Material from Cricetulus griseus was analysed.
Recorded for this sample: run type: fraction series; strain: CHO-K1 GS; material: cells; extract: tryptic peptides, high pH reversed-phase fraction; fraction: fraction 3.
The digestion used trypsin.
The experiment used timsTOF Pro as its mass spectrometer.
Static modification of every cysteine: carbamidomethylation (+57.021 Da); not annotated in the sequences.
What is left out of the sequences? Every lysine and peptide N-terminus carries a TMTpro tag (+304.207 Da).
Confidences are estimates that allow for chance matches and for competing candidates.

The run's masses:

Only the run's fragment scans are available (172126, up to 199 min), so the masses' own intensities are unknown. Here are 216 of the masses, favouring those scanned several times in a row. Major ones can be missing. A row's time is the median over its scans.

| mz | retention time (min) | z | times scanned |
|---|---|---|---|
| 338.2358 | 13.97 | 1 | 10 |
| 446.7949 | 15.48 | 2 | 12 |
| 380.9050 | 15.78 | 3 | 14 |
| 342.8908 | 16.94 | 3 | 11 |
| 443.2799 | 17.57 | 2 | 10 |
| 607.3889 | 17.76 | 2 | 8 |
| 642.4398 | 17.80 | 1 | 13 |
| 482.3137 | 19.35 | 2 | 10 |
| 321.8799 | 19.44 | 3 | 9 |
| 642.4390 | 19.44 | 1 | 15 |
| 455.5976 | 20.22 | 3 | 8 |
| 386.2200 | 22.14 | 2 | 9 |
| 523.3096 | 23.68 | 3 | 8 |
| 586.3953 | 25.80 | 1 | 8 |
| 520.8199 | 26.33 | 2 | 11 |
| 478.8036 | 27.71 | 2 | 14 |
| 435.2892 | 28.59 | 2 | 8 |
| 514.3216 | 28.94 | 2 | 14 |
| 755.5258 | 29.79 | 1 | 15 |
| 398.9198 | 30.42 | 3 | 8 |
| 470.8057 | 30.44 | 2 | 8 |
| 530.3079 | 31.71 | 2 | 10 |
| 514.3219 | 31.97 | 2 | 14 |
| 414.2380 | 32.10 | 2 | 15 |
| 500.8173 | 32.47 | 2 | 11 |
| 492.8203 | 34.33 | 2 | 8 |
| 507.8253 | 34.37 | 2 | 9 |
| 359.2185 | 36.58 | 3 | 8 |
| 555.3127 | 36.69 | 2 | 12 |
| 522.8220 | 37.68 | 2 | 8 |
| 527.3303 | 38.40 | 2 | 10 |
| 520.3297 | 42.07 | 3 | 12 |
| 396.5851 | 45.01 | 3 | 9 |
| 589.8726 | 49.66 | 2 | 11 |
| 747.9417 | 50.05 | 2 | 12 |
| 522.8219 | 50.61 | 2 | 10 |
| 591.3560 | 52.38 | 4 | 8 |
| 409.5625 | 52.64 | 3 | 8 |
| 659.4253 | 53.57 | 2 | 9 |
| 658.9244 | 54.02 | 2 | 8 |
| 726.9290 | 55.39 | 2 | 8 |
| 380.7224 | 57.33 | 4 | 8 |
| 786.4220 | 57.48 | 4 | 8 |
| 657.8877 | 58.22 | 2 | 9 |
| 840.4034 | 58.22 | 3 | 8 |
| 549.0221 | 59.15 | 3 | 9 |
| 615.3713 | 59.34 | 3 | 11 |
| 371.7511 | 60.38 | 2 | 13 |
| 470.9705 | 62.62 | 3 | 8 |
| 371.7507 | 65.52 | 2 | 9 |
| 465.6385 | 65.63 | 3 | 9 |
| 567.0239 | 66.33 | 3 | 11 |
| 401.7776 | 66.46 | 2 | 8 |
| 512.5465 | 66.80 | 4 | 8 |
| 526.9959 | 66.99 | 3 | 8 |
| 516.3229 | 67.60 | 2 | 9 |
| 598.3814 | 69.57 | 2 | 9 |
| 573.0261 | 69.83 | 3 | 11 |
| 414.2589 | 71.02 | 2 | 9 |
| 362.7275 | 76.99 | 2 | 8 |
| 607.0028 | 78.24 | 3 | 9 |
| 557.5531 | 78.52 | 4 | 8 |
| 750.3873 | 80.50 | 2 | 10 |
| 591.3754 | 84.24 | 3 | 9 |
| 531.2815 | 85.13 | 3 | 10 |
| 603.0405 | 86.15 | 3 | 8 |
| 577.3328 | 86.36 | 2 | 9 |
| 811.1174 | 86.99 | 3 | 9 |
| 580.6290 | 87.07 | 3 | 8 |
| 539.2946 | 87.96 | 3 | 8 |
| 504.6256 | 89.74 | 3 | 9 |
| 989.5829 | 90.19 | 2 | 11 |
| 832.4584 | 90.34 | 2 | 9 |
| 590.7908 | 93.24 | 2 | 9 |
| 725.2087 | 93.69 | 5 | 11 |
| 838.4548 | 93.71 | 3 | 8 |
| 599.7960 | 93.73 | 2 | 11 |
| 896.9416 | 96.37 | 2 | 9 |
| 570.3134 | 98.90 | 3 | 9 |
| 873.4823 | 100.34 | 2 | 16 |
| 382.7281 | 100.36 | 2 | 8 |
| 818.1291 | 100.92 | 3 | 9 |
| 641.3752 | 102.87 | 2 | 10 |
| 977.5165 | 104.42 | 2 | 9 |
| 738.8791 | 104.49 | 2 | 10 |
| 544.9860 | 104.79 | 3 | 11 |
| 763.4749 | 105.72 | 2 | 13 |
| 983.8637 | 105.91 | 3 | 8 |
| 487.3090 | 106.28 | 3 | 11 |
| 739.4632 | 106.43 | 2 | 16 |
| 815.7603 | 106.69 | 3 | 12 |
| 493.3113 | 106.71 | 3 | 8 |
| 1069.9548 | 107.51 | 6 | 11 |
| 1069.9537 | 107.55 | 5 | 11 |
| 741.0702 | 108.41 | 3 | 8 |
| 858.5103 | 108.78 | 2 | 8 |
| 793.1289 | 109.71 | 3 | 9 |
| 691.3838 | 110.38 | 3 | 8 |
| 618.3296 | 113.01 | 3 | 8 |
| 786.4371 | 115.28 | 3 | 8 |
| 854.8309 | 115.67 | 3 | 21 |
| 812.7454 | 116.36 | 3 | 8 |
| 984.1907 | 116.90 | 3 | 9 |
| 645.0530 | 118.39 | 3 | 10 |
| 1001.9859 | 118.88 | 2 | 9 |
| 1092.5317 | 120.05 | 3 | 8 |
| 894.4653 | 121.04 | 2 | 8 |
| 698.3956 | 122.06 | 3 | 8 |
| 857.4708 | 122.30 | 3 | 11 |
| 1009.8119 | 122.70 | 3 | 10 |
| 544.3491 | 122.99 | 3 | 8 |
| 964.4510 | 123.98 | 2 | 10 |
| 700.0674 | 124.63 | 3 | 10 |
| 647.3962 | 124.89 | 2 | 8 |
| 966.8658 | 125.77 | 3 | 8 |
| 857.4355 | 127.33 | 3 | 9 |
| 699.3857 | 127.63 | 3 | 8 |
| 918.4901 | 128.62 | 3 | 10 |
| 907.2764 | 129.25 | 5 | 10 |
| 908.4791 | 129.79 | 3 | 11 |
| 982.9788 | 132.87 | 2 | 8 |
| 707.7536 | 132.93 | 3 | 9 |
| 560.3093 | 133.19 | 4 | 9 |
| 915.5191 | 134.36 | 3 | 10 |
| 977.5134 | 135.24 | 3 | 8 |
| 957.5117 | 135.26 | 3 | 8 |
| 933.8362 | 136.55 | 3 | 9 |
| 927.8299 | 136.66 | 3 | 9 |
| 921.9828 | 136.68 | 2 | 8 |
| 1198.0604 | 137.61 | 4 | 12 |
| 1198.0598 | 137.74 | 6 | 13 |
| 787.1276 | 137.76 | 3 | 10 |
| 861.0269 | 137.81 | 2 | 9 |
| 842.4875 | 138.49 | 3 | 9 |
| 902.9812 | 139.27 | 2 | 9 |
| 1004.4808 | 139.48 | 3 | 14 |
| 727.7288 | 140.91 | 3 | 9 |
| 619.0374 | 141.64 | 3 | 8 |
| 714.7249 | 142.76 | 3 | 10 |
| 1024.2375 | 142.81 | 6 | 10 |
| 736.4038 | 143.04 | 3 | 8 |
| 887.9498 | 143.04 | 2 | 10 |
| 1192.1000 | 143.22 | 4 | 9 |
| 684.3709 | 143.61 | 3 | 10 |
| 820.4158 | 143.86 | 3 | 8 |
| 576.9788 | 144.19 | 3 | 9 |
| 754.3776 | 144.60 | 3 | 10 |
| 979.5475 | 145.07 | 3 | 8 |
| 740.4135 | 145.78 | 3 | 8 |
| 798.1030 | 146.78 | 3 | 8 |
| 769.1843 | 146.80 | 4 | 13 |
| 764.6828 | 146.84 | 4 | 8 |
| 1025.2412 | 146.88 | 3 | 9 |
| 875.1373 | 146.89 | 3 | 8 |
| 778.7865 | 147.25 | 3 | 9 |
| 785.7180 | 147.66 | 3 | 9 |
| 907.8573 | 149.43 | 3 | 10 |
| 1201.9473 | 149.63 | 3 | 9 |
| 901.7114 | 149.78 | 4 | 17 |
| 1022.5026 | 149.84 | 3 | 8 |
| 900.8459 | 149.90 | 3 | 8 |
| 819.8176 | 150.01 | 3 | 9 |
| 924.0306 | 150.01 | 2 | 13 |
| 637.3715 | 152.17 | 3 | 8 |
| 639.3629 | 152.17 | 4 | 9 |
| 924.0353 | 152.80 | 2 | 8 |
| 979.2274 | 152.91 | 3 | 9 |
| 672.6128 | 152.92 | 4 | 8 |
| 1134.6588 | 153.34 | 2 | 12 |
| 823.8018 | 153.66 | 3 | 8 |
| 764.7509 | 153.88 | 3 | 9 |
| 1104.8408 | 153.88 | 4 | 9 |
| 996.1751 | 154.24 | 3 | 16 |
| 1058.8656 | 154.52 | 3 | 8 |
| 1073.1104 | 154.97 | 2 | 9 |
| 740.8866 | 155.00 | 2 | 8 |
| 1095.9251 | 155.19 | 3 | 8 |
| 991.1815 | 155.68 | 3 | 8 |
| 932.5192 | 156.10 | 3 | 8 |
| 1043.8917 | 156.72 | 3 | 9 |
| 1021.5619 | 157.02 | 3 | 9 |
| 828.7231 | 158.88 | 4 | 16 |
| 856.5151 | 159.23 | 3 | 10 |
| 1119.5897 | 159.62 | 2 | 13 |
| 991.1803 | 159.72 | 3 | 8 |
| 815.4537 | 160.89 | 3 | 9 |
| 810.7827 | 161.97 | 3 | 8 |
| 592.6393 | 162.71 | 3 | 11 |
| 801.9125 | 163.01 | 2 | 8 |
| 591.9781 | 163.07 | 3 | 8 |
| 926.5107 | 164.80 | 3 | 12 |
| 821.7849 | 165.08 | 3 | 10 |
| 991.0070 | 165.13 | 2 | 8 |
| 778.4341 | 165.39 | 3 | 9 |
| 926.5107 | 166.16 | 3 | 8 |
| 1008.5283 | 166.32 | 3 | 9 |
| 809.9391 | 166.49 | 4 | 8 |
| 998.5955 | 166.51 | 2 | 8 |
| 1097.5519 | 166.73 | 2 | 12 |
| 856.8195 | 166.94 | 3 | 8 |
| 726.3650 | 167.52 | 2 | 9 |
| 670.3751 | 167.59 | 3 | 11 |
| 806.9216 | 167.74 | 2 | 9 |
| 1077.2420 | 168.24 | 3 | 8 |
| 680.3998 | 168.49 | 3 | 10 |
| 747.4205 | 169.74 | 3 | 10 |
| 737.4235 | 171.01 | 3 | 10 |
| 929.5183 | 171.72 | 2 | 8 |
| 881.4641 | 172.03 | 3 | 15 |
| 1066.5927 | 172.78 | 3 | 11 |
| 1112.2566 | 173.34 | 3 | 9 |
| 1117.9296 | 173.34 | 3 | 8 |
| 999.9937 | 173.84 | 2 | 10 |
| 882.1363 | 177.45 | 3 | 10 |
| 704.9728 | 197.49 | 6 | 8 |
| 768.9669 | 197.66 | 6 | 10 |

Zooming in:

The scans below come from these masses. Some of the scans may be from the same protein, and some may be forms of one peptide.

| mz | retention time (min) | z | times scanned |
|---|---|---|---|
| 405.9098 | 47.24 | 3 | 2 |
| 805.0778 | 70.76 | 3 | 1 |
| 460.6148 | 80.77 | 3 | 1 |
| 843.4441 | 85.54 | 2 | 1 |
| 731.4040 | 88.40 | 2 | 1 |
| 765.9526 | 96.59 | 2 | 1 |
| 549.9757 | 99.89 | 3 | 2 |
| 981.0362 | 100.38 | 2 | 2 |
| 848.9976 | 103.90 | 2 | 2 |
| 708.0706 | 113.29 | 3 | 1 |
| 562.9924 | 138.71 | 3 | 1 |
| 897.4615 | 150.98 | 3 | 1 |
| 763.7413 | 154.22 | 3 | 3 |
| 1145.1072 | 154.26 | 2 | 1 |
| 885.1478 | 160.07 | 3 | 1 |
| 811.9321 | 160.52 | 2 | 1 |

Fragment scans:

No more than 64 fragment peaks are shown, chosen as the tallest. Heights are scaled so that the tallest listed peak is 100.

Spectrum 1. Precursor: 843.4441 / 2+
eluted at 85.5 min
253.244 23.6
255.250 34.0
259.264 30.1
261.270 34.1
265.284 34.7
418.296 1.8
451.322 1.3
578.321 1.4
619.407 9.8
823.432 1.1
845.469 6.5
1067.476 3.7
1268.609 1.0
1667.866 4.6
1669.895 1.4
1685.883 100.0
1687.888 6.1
Candidate sequences:
* ICMNEDPAK (0.90)
Annotation: 418.296 (b1) | 451.322 (y1) | 578.321 (b2) | 619.407 (y3) | 845.469 (y5-H2O) | 1067.476 (b6) | 1268.609 (y8) | 1685.883 (precursor)

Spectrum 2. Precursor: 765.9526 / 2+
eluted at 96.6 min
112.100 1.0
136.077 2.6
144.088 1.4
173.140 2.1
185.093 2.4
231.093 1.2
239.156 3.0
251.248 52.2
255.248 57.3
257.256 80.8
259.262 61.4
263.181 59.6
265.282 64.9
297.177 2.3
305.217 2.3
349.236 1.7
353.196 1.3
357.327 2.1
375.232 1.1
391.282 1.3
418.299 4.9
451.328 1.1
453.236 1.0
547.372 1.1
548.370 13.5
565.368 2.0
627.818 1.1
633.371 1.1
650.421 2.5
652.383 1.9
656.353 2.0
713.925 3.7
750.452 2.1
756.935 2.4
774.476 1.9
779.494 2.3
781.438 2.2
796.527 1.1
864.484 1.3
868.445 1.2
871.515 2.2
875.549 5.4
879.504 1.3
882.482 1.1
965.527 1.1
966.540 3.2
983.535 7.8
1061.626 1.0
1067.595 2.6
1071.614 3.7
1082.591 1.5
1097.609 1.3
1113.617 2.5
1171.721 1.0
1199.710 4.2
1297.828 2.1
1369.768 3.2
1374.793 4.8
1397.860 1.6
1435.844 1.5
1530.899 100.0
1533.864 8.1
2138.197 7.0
Candidate sequences:
* IFSETTPK (0.90)
Annotation: 418.299 (b1) | 451.328 (y1) | 548.370 (y2) | 565.368 (b2) | 756.935 (precursor-H2O++) | 781.438 (b4) | 864.484 (b5-H2O) | 879.504 (y5) | 882.482 (b5) | 965.527 (b6-H2O) | 966.540 (y6) | 983.535 (b6) | 1113.617 (y7) | 1530.899 (precursor)

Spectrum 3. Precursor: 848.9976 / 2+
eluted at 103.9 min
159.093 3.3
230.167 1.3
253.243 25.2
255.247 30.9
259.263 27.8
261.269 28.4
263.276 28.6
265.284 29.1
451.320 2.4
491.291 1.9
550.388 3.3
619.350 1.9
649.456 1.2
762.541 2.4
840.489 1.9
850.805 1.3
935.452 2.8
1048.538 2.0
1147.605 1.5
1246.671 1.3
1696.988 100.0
Candidate sequences:
* WQSNDIVVK (0.90)
Annotation: 159.093 (immonium W) | 451.320 (y1) | 491.291 (b1) | 550.388 (y2) | 619.350 (b2) | 649.456 (y3) | 762.541 (y4) | 840.489 (precursor-NH3++) | 935.452 (b5) | 1048.538 (b6) | 1147.605 (b7) | 1246.671 (b8) | 1696.988 (precursor)

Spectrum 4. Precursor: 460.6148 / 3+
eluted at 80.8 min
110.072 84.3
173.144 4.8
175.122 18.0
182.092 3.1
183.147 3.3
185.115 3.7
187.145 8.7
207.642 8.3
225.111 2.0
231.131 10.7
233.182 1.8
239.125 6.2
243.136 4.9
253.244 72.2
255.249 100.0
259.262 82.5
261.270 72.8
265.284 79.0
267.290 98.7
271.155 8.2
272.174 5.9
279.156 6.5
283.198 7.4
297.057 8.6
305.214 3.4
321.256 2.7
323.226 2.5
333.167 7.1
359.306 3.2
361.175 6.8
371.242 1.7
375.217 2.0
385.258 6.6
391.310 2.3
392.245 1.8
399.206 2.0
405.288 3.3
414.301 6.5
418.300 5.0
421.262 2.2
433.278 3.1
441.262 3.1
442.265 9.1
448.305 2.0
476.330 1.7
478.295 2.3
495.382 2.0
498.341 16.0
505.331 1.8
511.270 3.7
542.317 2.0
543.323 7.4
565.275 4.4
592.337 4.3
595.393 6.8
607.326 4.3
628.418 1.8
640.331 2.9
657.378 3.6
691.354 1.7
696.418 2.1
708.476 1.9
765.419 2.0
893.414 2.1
Candidate sequences:
* HTLEPLIPR (0.80)
Annotation: 110.072 (immonium H) | 175.122 (y1) | 272.174 (y2) | 305.214 (intact tag) | 385.258 (y3) | 498.341 (y4) | 543.323 (b2) | 595.393 (y5) | 628.418 (a3)

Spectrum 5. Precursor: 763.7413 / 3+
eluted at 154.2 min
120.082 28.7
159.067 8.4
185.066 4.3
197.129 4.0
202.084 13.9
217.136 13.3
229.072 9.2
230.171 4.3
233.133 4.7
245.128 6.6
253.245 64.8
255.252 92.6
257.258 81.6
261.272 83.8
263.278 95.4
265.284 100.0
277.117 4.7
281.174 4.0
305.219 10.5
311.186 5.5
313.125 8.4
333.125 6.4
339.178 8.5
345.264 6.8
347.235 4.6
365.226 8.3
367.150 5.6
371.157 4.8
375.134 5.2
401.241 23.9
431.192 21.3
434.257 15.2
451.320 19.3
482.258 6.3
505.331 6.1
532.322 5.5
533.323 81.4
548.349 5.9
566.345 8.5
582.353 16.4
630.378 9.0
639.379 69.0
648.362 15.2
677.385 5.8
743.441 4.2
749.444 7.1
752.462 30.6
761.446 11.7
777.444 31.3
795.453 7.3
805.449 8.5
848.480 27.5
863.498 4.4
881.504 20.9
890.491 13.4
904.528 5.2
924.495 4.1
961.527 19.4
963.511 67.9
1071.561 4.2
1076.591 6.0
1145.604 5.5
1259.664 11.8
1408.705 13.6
Candidate sequences:
* EVPFADLSNMEIGMK (0.99)
Annotation: 120.082 (immonium F) | 375.134 (int. NME) | 431.192 (int. PFAD) | 434.257 (b1) | 451.320 (y1) | 505.331 (a2) | 533.323 (b2) | 582.353 (y2) | 630.378 (b3) | 639.379 (y3) | 749.444 (a4) | 752.462 (y4) | 777.444 (b4) | 848.480 (b5) | 863.498 (y5-H2O) | 881.504 (y5) | 963.511 (b6) | 1076.591 (b7) | 1145.604 (b8-H2O) | 1259.664 (b9-H2O) | 1408.705 (b10)

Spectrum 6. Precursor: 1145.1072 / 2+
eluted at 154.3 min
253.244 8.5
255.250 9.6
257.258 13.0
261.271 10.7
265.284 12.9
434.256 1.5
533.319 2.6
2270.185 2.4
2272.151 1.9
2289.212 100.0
Candidate sequences:
* EVPFADLSNMEIGMK (0.60)
Annotation: 434.256 (b1) | 533.319 (b2) | 2289.212 (precursor)

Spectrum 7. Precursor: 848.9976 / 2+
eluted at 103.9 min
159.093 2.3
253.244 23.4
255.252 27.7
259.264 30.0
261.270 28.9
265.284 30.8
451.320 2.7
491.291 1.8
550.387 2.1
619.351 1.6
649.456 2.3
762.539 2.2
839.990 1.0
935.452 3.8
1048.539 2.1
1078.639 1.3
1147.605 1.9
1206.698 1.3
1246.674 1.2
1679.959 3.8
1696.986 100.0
Same precursor as scan 3 and at about the same time. Shared peaks include that scan's b5, b6, b7, b8, y1, y2, y3 and y4.
Candidate sequences:
* WQSNDIVVK (0.90)
Annotation: 159.093 (immonium W) | 451.320 (y1) | 491.291 (b1) | 550.387 (y2) | 619.351 (b2) | 649.456 (y3) | 762.539 (y4) | 839.990 (precursor-H2O++) | 935.452 (b5) | 1048.539 (b6) | 1078.639 (y7) | 1147.605 (b7) | 1206.698 (y8) | 1246.674 (b8) | 1696.986 (precursor)

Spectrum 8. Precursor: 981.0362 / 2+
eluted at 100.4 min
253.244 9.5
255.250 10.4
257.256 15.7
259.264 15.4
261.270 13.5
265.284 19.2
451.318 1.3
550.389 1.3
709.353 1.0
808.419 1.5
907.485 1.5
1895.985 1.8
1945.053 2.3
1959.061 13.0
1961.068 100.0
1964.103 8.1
Candidate sequences:
* SDMAVVTCGSVVK (0.90)
Annotation: 451.318 (y1) | 550.389 (y2) | 709.353 (b4) | 808.419 (b5) | 907.485 (b6) | 1961.068 (precursor)

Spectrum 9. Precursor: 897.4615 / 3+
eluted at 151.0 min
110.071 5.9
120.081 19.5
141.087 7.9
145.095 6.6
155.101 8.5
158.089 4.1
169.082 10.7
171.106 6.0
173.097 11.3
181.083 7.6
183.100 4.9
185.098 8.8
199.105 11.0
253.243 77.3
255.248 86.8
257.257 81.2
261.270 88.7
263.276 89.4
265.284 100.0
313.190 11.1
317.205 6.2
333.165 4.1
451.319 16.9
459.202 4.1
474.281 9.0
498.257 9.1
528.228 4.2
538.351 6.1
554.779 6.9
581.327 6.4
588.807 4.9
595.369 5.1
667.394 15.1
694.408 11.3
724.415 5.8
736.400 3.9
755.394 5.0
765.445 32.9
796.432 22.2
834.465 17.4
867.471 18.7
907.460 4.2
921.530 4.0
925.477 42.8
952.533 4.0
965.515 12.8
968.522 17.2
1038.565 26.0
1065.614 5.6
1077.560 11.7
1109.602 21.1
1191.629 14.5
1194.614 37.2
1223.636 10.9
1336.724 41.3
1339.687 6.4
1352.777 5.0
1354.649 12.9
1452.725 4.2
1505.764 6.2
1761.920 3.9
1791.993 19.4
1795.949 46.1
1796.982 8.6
Candidate sequences:
* FELACLANLCPETAEESK (0.99)
Annotation: 120.081 (immonium F) | 451.319 (y1) | 459.202 (int. CLAN) | 528.228 (int. PETAE) | 538.351 (y2) | 581.327 (b2) | 588.807 (y8-H2O++) | 667.394 (y3) | 694.408 (b3) | 765.445 (b4) | 796.432 (y4) | 867.471 (y5) | 907.460 (b5-H2O) | 925.477 (b5) | 968.522 (y6) | 1038.565 (b6) | 1109.602 (b7) | 1194.614 (y8) | 1223.636 (b8) | 1336.724 (b9) | 1354.649 (y9)

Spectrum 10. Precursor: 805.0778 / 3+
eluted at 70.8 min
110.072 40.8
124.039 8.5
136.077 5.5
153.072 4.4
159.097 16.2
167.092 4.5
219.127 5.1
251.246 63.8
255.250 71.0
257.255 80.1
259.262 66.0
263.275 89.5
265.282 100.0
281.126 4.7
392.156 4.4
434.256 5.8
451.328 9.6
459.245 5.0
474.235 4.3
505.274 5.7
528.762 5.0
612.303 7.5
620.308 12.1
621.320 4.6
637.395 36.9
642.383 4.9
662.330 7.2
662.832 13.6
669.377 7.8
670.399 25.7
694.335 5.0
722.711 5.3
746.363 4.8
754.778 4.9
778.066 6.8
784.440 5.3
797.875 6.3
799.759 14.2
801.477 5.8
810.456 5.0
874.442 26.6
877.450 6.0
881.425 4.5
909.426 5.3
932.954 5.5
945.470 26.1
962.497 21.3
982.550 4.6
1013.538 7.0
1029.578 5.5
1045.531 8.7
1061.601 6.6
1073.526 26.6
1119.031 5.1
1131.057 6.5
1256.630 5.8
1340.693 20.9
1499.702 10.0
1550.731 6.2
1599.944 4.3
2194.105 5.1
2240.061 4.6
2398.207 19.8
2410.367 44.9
Candidate sequences:
* EVHGM(+15.99)AQPSQNNYWK (0.99)
Annotation: 110.072 (immonium H) | 136.077 (immonium Y) | 392.156 (int. NNY) | 434.256 (b1) | 451.328 (y1) | 528.762 (b7-NH3++) | 620.308 (b9-H2O++) | 637.395 (y2) | 642.383 (a3) | 662.330 (y8-NH3++) | 874.442 (b5) | 945.470 (b6) | 1045.531 (a7) | 1073.526 (b7) | 1340.693 (y8) | 1499.702 (b11)

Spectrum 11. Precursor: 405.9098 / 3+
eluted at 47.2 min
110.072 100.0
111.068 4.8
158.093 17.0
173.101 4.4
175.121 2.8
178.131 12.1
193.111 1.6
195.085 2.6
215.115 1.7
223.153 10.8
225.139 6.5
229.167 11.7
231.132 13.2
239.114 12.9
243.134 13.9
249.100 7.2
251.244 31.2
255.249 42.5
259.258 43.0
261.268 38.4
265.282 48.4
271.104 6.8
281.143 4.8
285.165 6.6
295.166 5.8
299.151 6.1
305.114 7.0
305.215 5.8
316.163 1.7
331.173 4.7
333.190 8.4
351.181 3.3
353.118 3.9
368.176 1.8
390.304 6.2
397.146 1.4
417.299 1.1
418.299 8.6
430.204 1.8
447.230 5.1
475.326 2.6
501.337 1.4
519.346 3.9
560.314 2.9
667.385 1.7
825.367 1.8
Candidate sequences:
* LTHINTGR (0.99)
Annotation: 110.072 (immonium H) | 158.093 (y1-NH3) | 175.121 (y1) | 215.115 (y2-NH3) | 305.215 (intact tag) | 316.163 (y3-NH3) | 333.190 (y3) | 390.304 (a1) | 418.299 (b1) | 430.204 (y4-NH3) | 447.230 (y4) | 501.337 (b2-H2O) | 519.346 (b2) | 560.314 (y5)

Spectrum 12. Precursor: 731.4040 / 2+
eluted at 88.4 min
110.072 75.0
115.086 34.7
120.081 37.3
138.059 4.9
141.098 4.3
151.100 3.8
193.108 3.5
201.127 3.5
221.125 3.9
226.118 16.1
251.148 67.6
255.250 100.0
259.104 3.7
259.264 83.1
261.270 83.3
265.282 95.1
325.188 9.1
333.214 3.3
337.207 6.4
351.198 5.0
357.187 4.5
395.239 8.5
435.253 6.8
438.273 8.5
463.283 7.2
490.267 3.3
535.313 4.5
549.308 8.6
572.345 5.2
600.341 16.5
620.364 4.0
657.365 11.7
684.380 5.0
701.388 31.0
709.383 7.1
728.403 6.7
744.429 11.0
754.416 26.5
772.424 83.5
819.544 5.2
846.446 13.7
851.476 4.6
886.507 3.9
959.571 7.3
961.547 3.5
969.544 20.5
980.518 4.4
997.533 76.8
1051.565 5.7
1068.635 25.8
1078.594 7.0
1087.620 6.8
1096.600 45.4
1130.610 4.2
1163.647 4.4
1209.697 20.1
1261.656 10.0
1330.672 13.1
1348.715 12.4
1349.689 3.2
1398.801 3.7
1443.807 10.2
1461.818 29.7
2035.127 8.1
Candidate sequences:
* ASHTAPQVLFS (0.99)
Annotation: 110.072 (immonium H) | 120.081 (immonium F) | 325.188 (int. PQV) | 438.273 (int. PQVL) | 463.283 (b2) | 490.267 (b7-H2O++) | 572.345 (a3) | 600.341 (b3) | 701.388 (b4) | 744.429 (a5) | 754.416 (b5-H2O) | 772.424 (b5) | 851.476 (b6-H2O) | 969.544 (a7) | 980.518 (b7-NH3) | 997.533 (b7) | 1078.594 (b8-H2O) | 1096.600 (b8) | 1209.697 (b9)

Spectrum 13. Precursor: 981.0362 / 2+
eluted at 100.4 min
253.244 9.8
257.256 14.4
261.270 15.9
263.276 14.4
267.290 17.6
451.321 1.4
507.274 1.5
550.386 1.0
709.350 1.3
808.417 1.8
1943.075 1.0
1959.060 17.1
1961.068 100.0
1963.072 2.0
Same precursor as scan 8 and at about the same time. Shared peaks include that scan's b4, b5, y1 and y2.
Candidate sequences:
* SDMAVVTCGSVVK (0.90)
Annotation: 451.321 (y1) | 507.274 (b2) | 550.386 (y2) | 709.350 (b4) | 808.417 (b5) | 1961.068 (precursor)

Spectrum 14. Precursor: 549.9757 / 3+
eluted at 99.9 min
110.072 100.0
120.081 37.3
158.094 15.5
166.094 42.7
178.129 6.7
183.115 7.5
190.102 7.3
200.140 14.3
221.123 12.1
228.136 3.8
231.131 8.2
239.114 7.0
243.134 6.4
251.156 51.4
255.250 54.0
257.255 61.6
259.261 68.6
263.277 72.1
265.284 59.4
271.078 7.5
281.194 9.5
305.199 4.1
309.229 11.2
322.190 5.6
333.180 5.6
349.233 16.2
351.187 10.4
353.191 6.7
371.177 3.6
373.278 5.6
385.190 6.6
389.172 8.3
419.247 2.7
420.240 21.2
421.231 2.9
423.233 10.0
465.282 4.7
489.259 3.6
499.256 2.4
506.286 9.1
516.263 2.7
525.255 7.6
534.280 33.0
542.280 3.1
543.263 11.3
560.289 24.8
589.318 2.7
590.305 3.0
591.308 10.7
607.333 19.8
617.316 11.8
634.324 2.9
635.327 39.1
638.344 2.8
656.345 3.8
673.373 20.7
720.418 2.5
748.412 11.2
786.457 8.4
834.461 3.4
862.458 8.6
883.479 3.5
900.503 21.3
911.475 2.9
Candidate sequences:
* DNTINLIHTFR (0.99)
Annotation: 110.072 (immonium H) | 120.081 (immonium F) | 158.094 (y1-NH3) | 322.190 (y2) | 420.240 (b1) | 423.233 (y3) | 465.282 (int. LIHT) | 506.286 (a2) | 516.263 (b2-H2O) | 534.280 (b2) | 542.280 (y4-H2O) | 543.263 (y4-NH3) | 560.289 (y4) | 607.333 (a3) | 617.316 (b3-H2O) | 635.327 (b3) | 656.345 (y5-NH3) | 673.373 (y5) | 720.418 (a4) | 748.412 (b4) | 786.457 (y6) | 834.461 (a5) | 862.458 (b5) | 883.479 (y7-NH3) | 900.503 (y7)

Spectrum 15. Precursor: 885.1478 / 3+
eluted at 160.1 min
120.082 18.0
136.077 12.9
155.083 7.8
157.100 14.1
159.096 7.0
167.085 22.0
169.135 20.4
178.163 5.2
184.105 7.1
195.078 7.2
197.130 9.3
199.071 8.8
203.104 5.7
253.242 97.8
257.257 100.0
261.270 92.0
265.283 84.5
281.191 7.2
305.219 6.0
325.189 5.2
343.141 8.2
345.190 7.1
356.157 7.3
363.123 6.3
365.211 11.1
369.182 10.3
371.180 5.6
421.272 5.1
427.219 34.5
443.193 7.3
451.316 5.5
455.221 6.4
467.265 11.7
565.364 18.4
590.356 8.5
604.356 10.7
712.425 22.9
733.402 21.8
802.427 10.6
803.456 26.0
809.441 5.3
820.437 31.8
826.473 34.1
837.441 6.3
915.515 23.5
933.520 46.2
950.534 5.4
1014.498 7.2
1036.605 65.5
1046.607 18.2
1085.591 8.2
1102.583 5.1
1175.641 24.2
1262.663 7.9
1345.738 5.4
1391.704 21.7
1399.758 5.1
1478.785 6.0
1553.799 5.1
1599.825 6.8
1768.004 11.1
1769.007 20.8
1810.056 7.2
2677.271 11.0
Candidate sequences:
* ADLESLLESPSGNPLNFNK (0.99)
Annotation: 120.082 (immonium F) | 356.157 (int. PSGN) | 427.219 (int. LESP) | 451.316 (y1) | 565.364 (y2) | 604.356 (b3) | 712.425 (y3) | 733.402 (b4) | 802.427 (b5-H2O) | 809.441 (y4-NH3) | 820.437 (b5) | 826.473 (y4) | 915.515 (b6-H2O) | 933.520 (b6) | 1036.605 (y6) | 1046.607 (b7) | 1175.641 (b8) | 1262.663 (b9) | 1478.785 (y11) | 1599.825 (b13-H2O)

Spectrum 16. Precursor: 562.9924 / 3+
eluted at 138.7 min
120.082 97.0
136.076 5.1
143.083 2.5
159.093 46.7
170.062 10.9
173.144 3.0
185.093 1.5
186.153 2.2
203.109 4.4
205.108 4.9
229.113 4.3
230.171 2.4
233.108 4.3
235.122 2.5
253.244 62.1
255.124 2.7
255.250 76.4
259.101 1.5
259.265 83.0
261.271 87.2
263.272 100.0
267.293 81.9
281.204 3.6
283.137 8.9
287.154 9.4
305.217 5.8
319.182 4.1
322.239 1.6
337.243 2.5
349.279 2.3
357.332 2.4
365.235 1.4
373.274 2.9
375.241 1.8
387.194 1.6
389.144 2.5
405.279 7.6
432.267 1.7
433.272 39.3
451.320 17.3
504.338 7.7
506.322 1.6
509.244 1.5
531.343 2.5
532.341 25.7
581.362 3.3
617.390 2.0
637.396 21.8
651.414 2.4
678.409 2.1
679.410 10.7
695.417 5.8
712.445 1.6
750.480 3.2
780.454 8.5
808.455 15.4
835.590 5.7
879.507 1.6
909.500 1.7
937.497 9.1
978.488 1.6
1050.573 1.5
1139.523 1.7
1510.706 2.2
Candidate sequences:
* QVFEELWK (0.99)
Annotation: 120.082 (immonium F) | 159.093 (immonium W) | 305.217 (intact tag) | 405.279 (a1) | 433.272 (b1) | 451.320 (y1) | 504.338 (a2) | 532.341 (b2) | 637.396 (y2) | 651.414 (a3) | 679.410 (b3) | 750.480 (y3) | 780.454 (a4) | 808.455 (b4) | 909.500 (a5) | 937.497 (b5) | 1050.573 (b6)

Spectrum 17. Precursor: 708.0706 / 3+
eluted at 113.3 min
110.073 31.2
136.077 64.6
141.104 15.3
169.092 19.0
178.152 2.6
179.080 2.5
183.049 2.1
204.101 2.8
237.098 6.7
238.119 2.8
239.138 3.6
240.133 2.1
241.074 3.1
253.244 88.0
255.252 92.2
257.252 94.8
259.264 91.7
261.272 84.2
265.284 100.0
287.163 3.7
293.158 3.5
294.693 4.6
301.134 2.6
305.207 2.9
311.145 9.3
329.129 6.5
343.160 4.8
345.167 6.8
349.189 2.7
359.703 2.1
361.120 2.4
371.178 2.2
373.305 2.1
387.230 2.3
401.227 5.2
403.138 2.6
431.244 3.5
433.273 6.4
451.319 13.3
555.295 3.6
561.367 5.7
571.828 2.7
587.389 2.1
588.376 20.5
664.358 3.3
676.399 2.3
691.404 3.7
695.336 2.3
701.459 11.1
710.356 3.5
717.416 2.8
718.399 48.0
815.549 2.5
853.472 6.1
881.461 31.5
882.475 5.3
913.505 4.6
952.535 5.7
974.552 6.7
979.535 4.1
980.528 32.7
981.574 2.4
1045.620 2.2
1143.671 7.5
Candidate sequences:
* QGVEYVPACLLHK (0.99)
Annotation: 110.073 (immonium H) | 136.077 (immonium Y) | 294.693 (y2++) | 329.129 (int. PAC) | 433.273 (b1) | 451.319 (y1) | 555.295 (int. PACLL) | 561.367 (a3) | 571.828 (y7++) | 588.376 (y2) | 701.459 (y3) | 718.399 (b4) | 853.472 (a5) | 881.461 (b5) | 952.535 (a6) | 980.528 (b6) | 1045.620 (y6)

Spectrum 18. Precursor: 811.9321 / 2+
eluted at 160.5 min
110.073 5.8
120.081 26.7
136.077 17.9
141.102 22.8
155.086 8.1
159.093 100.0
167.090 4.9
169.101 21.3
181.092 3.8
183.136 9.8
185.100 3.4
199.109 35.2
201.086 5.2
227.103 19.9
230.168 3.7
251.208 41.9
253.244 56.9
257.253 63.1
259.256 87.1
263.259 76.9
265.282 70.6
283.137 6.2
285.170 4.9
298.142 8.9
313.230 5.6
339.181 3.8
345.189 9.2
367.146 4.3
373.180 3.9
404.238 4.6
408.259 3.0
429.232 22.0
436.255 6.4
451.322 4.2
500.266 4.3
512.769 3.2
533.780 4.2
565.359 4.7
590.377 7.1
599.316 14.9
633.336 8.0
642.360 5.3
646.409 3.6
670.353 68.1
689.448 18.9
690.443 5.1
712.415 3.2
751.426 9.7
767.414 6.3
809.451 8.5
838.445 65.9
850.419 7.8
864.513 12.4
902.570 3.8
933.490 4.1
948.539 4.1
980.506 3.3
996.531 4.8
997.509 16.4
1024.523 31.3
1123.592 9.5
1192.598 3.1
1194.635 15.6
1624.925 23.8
Candidate sequences:
* MYAPAWVAPEAL (0.99)
Annotation: 136.077 (immonium Y) | 159.093 (immonium W) | 298.142 (int. APE) | 408.259 (a1) | 429.232 (y4) | 436.255 (b1) | 500.266 (y5) | 599.316 (b2) | 642.360 (a3) | 670.353 (b3) | 767.414 (b4) | 838.445 (b5) | 996.531 (a6) | 1024.523 (b6) | 1123.592 (b7) | 1194.635 (b8)

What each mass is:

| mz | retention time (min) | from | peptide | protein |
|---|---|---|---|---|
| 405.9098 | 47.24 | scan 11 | LTHINTGR | Sdf2 |
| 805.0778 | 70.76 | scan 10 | EVHGM(+15.99)AQPSQNNYWK | Sdf2 |
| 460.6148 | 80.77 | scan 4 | HTLEPLIPR (uncertain) | ilk, if the peptide is right |
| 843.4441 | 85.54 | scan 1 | ICMNEDPAK | ilk |
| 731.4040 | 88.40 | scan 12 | ASHTAPQVLFS | Arpc2 |
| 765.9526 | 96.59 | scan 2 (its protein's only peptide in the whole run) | IFSETTPK | Sirt2 (rests on one peptide) |
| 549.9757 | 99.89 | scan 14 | DNTINLIHTFR | Arpc2 |
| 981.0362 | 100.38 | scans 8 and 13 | SDMAVVTCGSVVK | Sdf2 |
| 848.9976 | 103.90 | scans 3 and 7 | WQSNDIVVK | ilk |
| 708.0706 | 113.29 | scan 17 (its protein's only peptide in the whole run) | QGVEYVPACLLHK | Surf2 (rests on one peptide) |
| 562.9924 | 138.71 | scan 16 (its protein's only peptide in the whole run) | QVFEELWK | Gatb (rests on one peptide) |
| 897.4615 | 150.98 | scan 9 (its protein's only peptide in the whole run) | FELACLANLCPETAEESK | Polr2d (rests on one peptide) |
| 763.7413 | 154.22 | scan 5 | EVPFADLSNMEIGMK | ilk |
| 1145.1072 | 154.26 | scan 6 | EVPFADLSNMEIGMK (uncertain) | ilk, if the peptide is right |
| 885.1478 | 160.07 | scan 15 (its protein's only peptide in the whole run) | ADLESLLESPSGNPLNFNK | Condensin-2 complex subunit G2 isoform 1 (A0A061I068) (rests on one peptide) |
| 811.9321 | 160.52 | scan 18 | MYAPAWVAPEAL | ilk |

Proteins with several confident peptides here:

- Scans 1, 3, 5, 7 and 18: 4 peptides of Scaffold protein ILK (ilk, C0SSX9). These scans cover residues 212-220, 350-361, 389-403 and 427-435 of its 452 residues. Scans 4 and 6 may belong here too.
- Scans 8, 10, 11 and 13: 3 peptides of Stromal cell-derived factor 2 isoform X2 (Sdf2, A0A9J7GD56). These scans cover residues 19-31, 94-101 and 175-189 of its 211 residues.
- Scans 12 and 14: 2 peptides of Arp2/3 complex 34 kDa subunit (Arpc2, A0A8C2MSM0). These scans cover residues 191-201 and 238-248 of its 302 residues.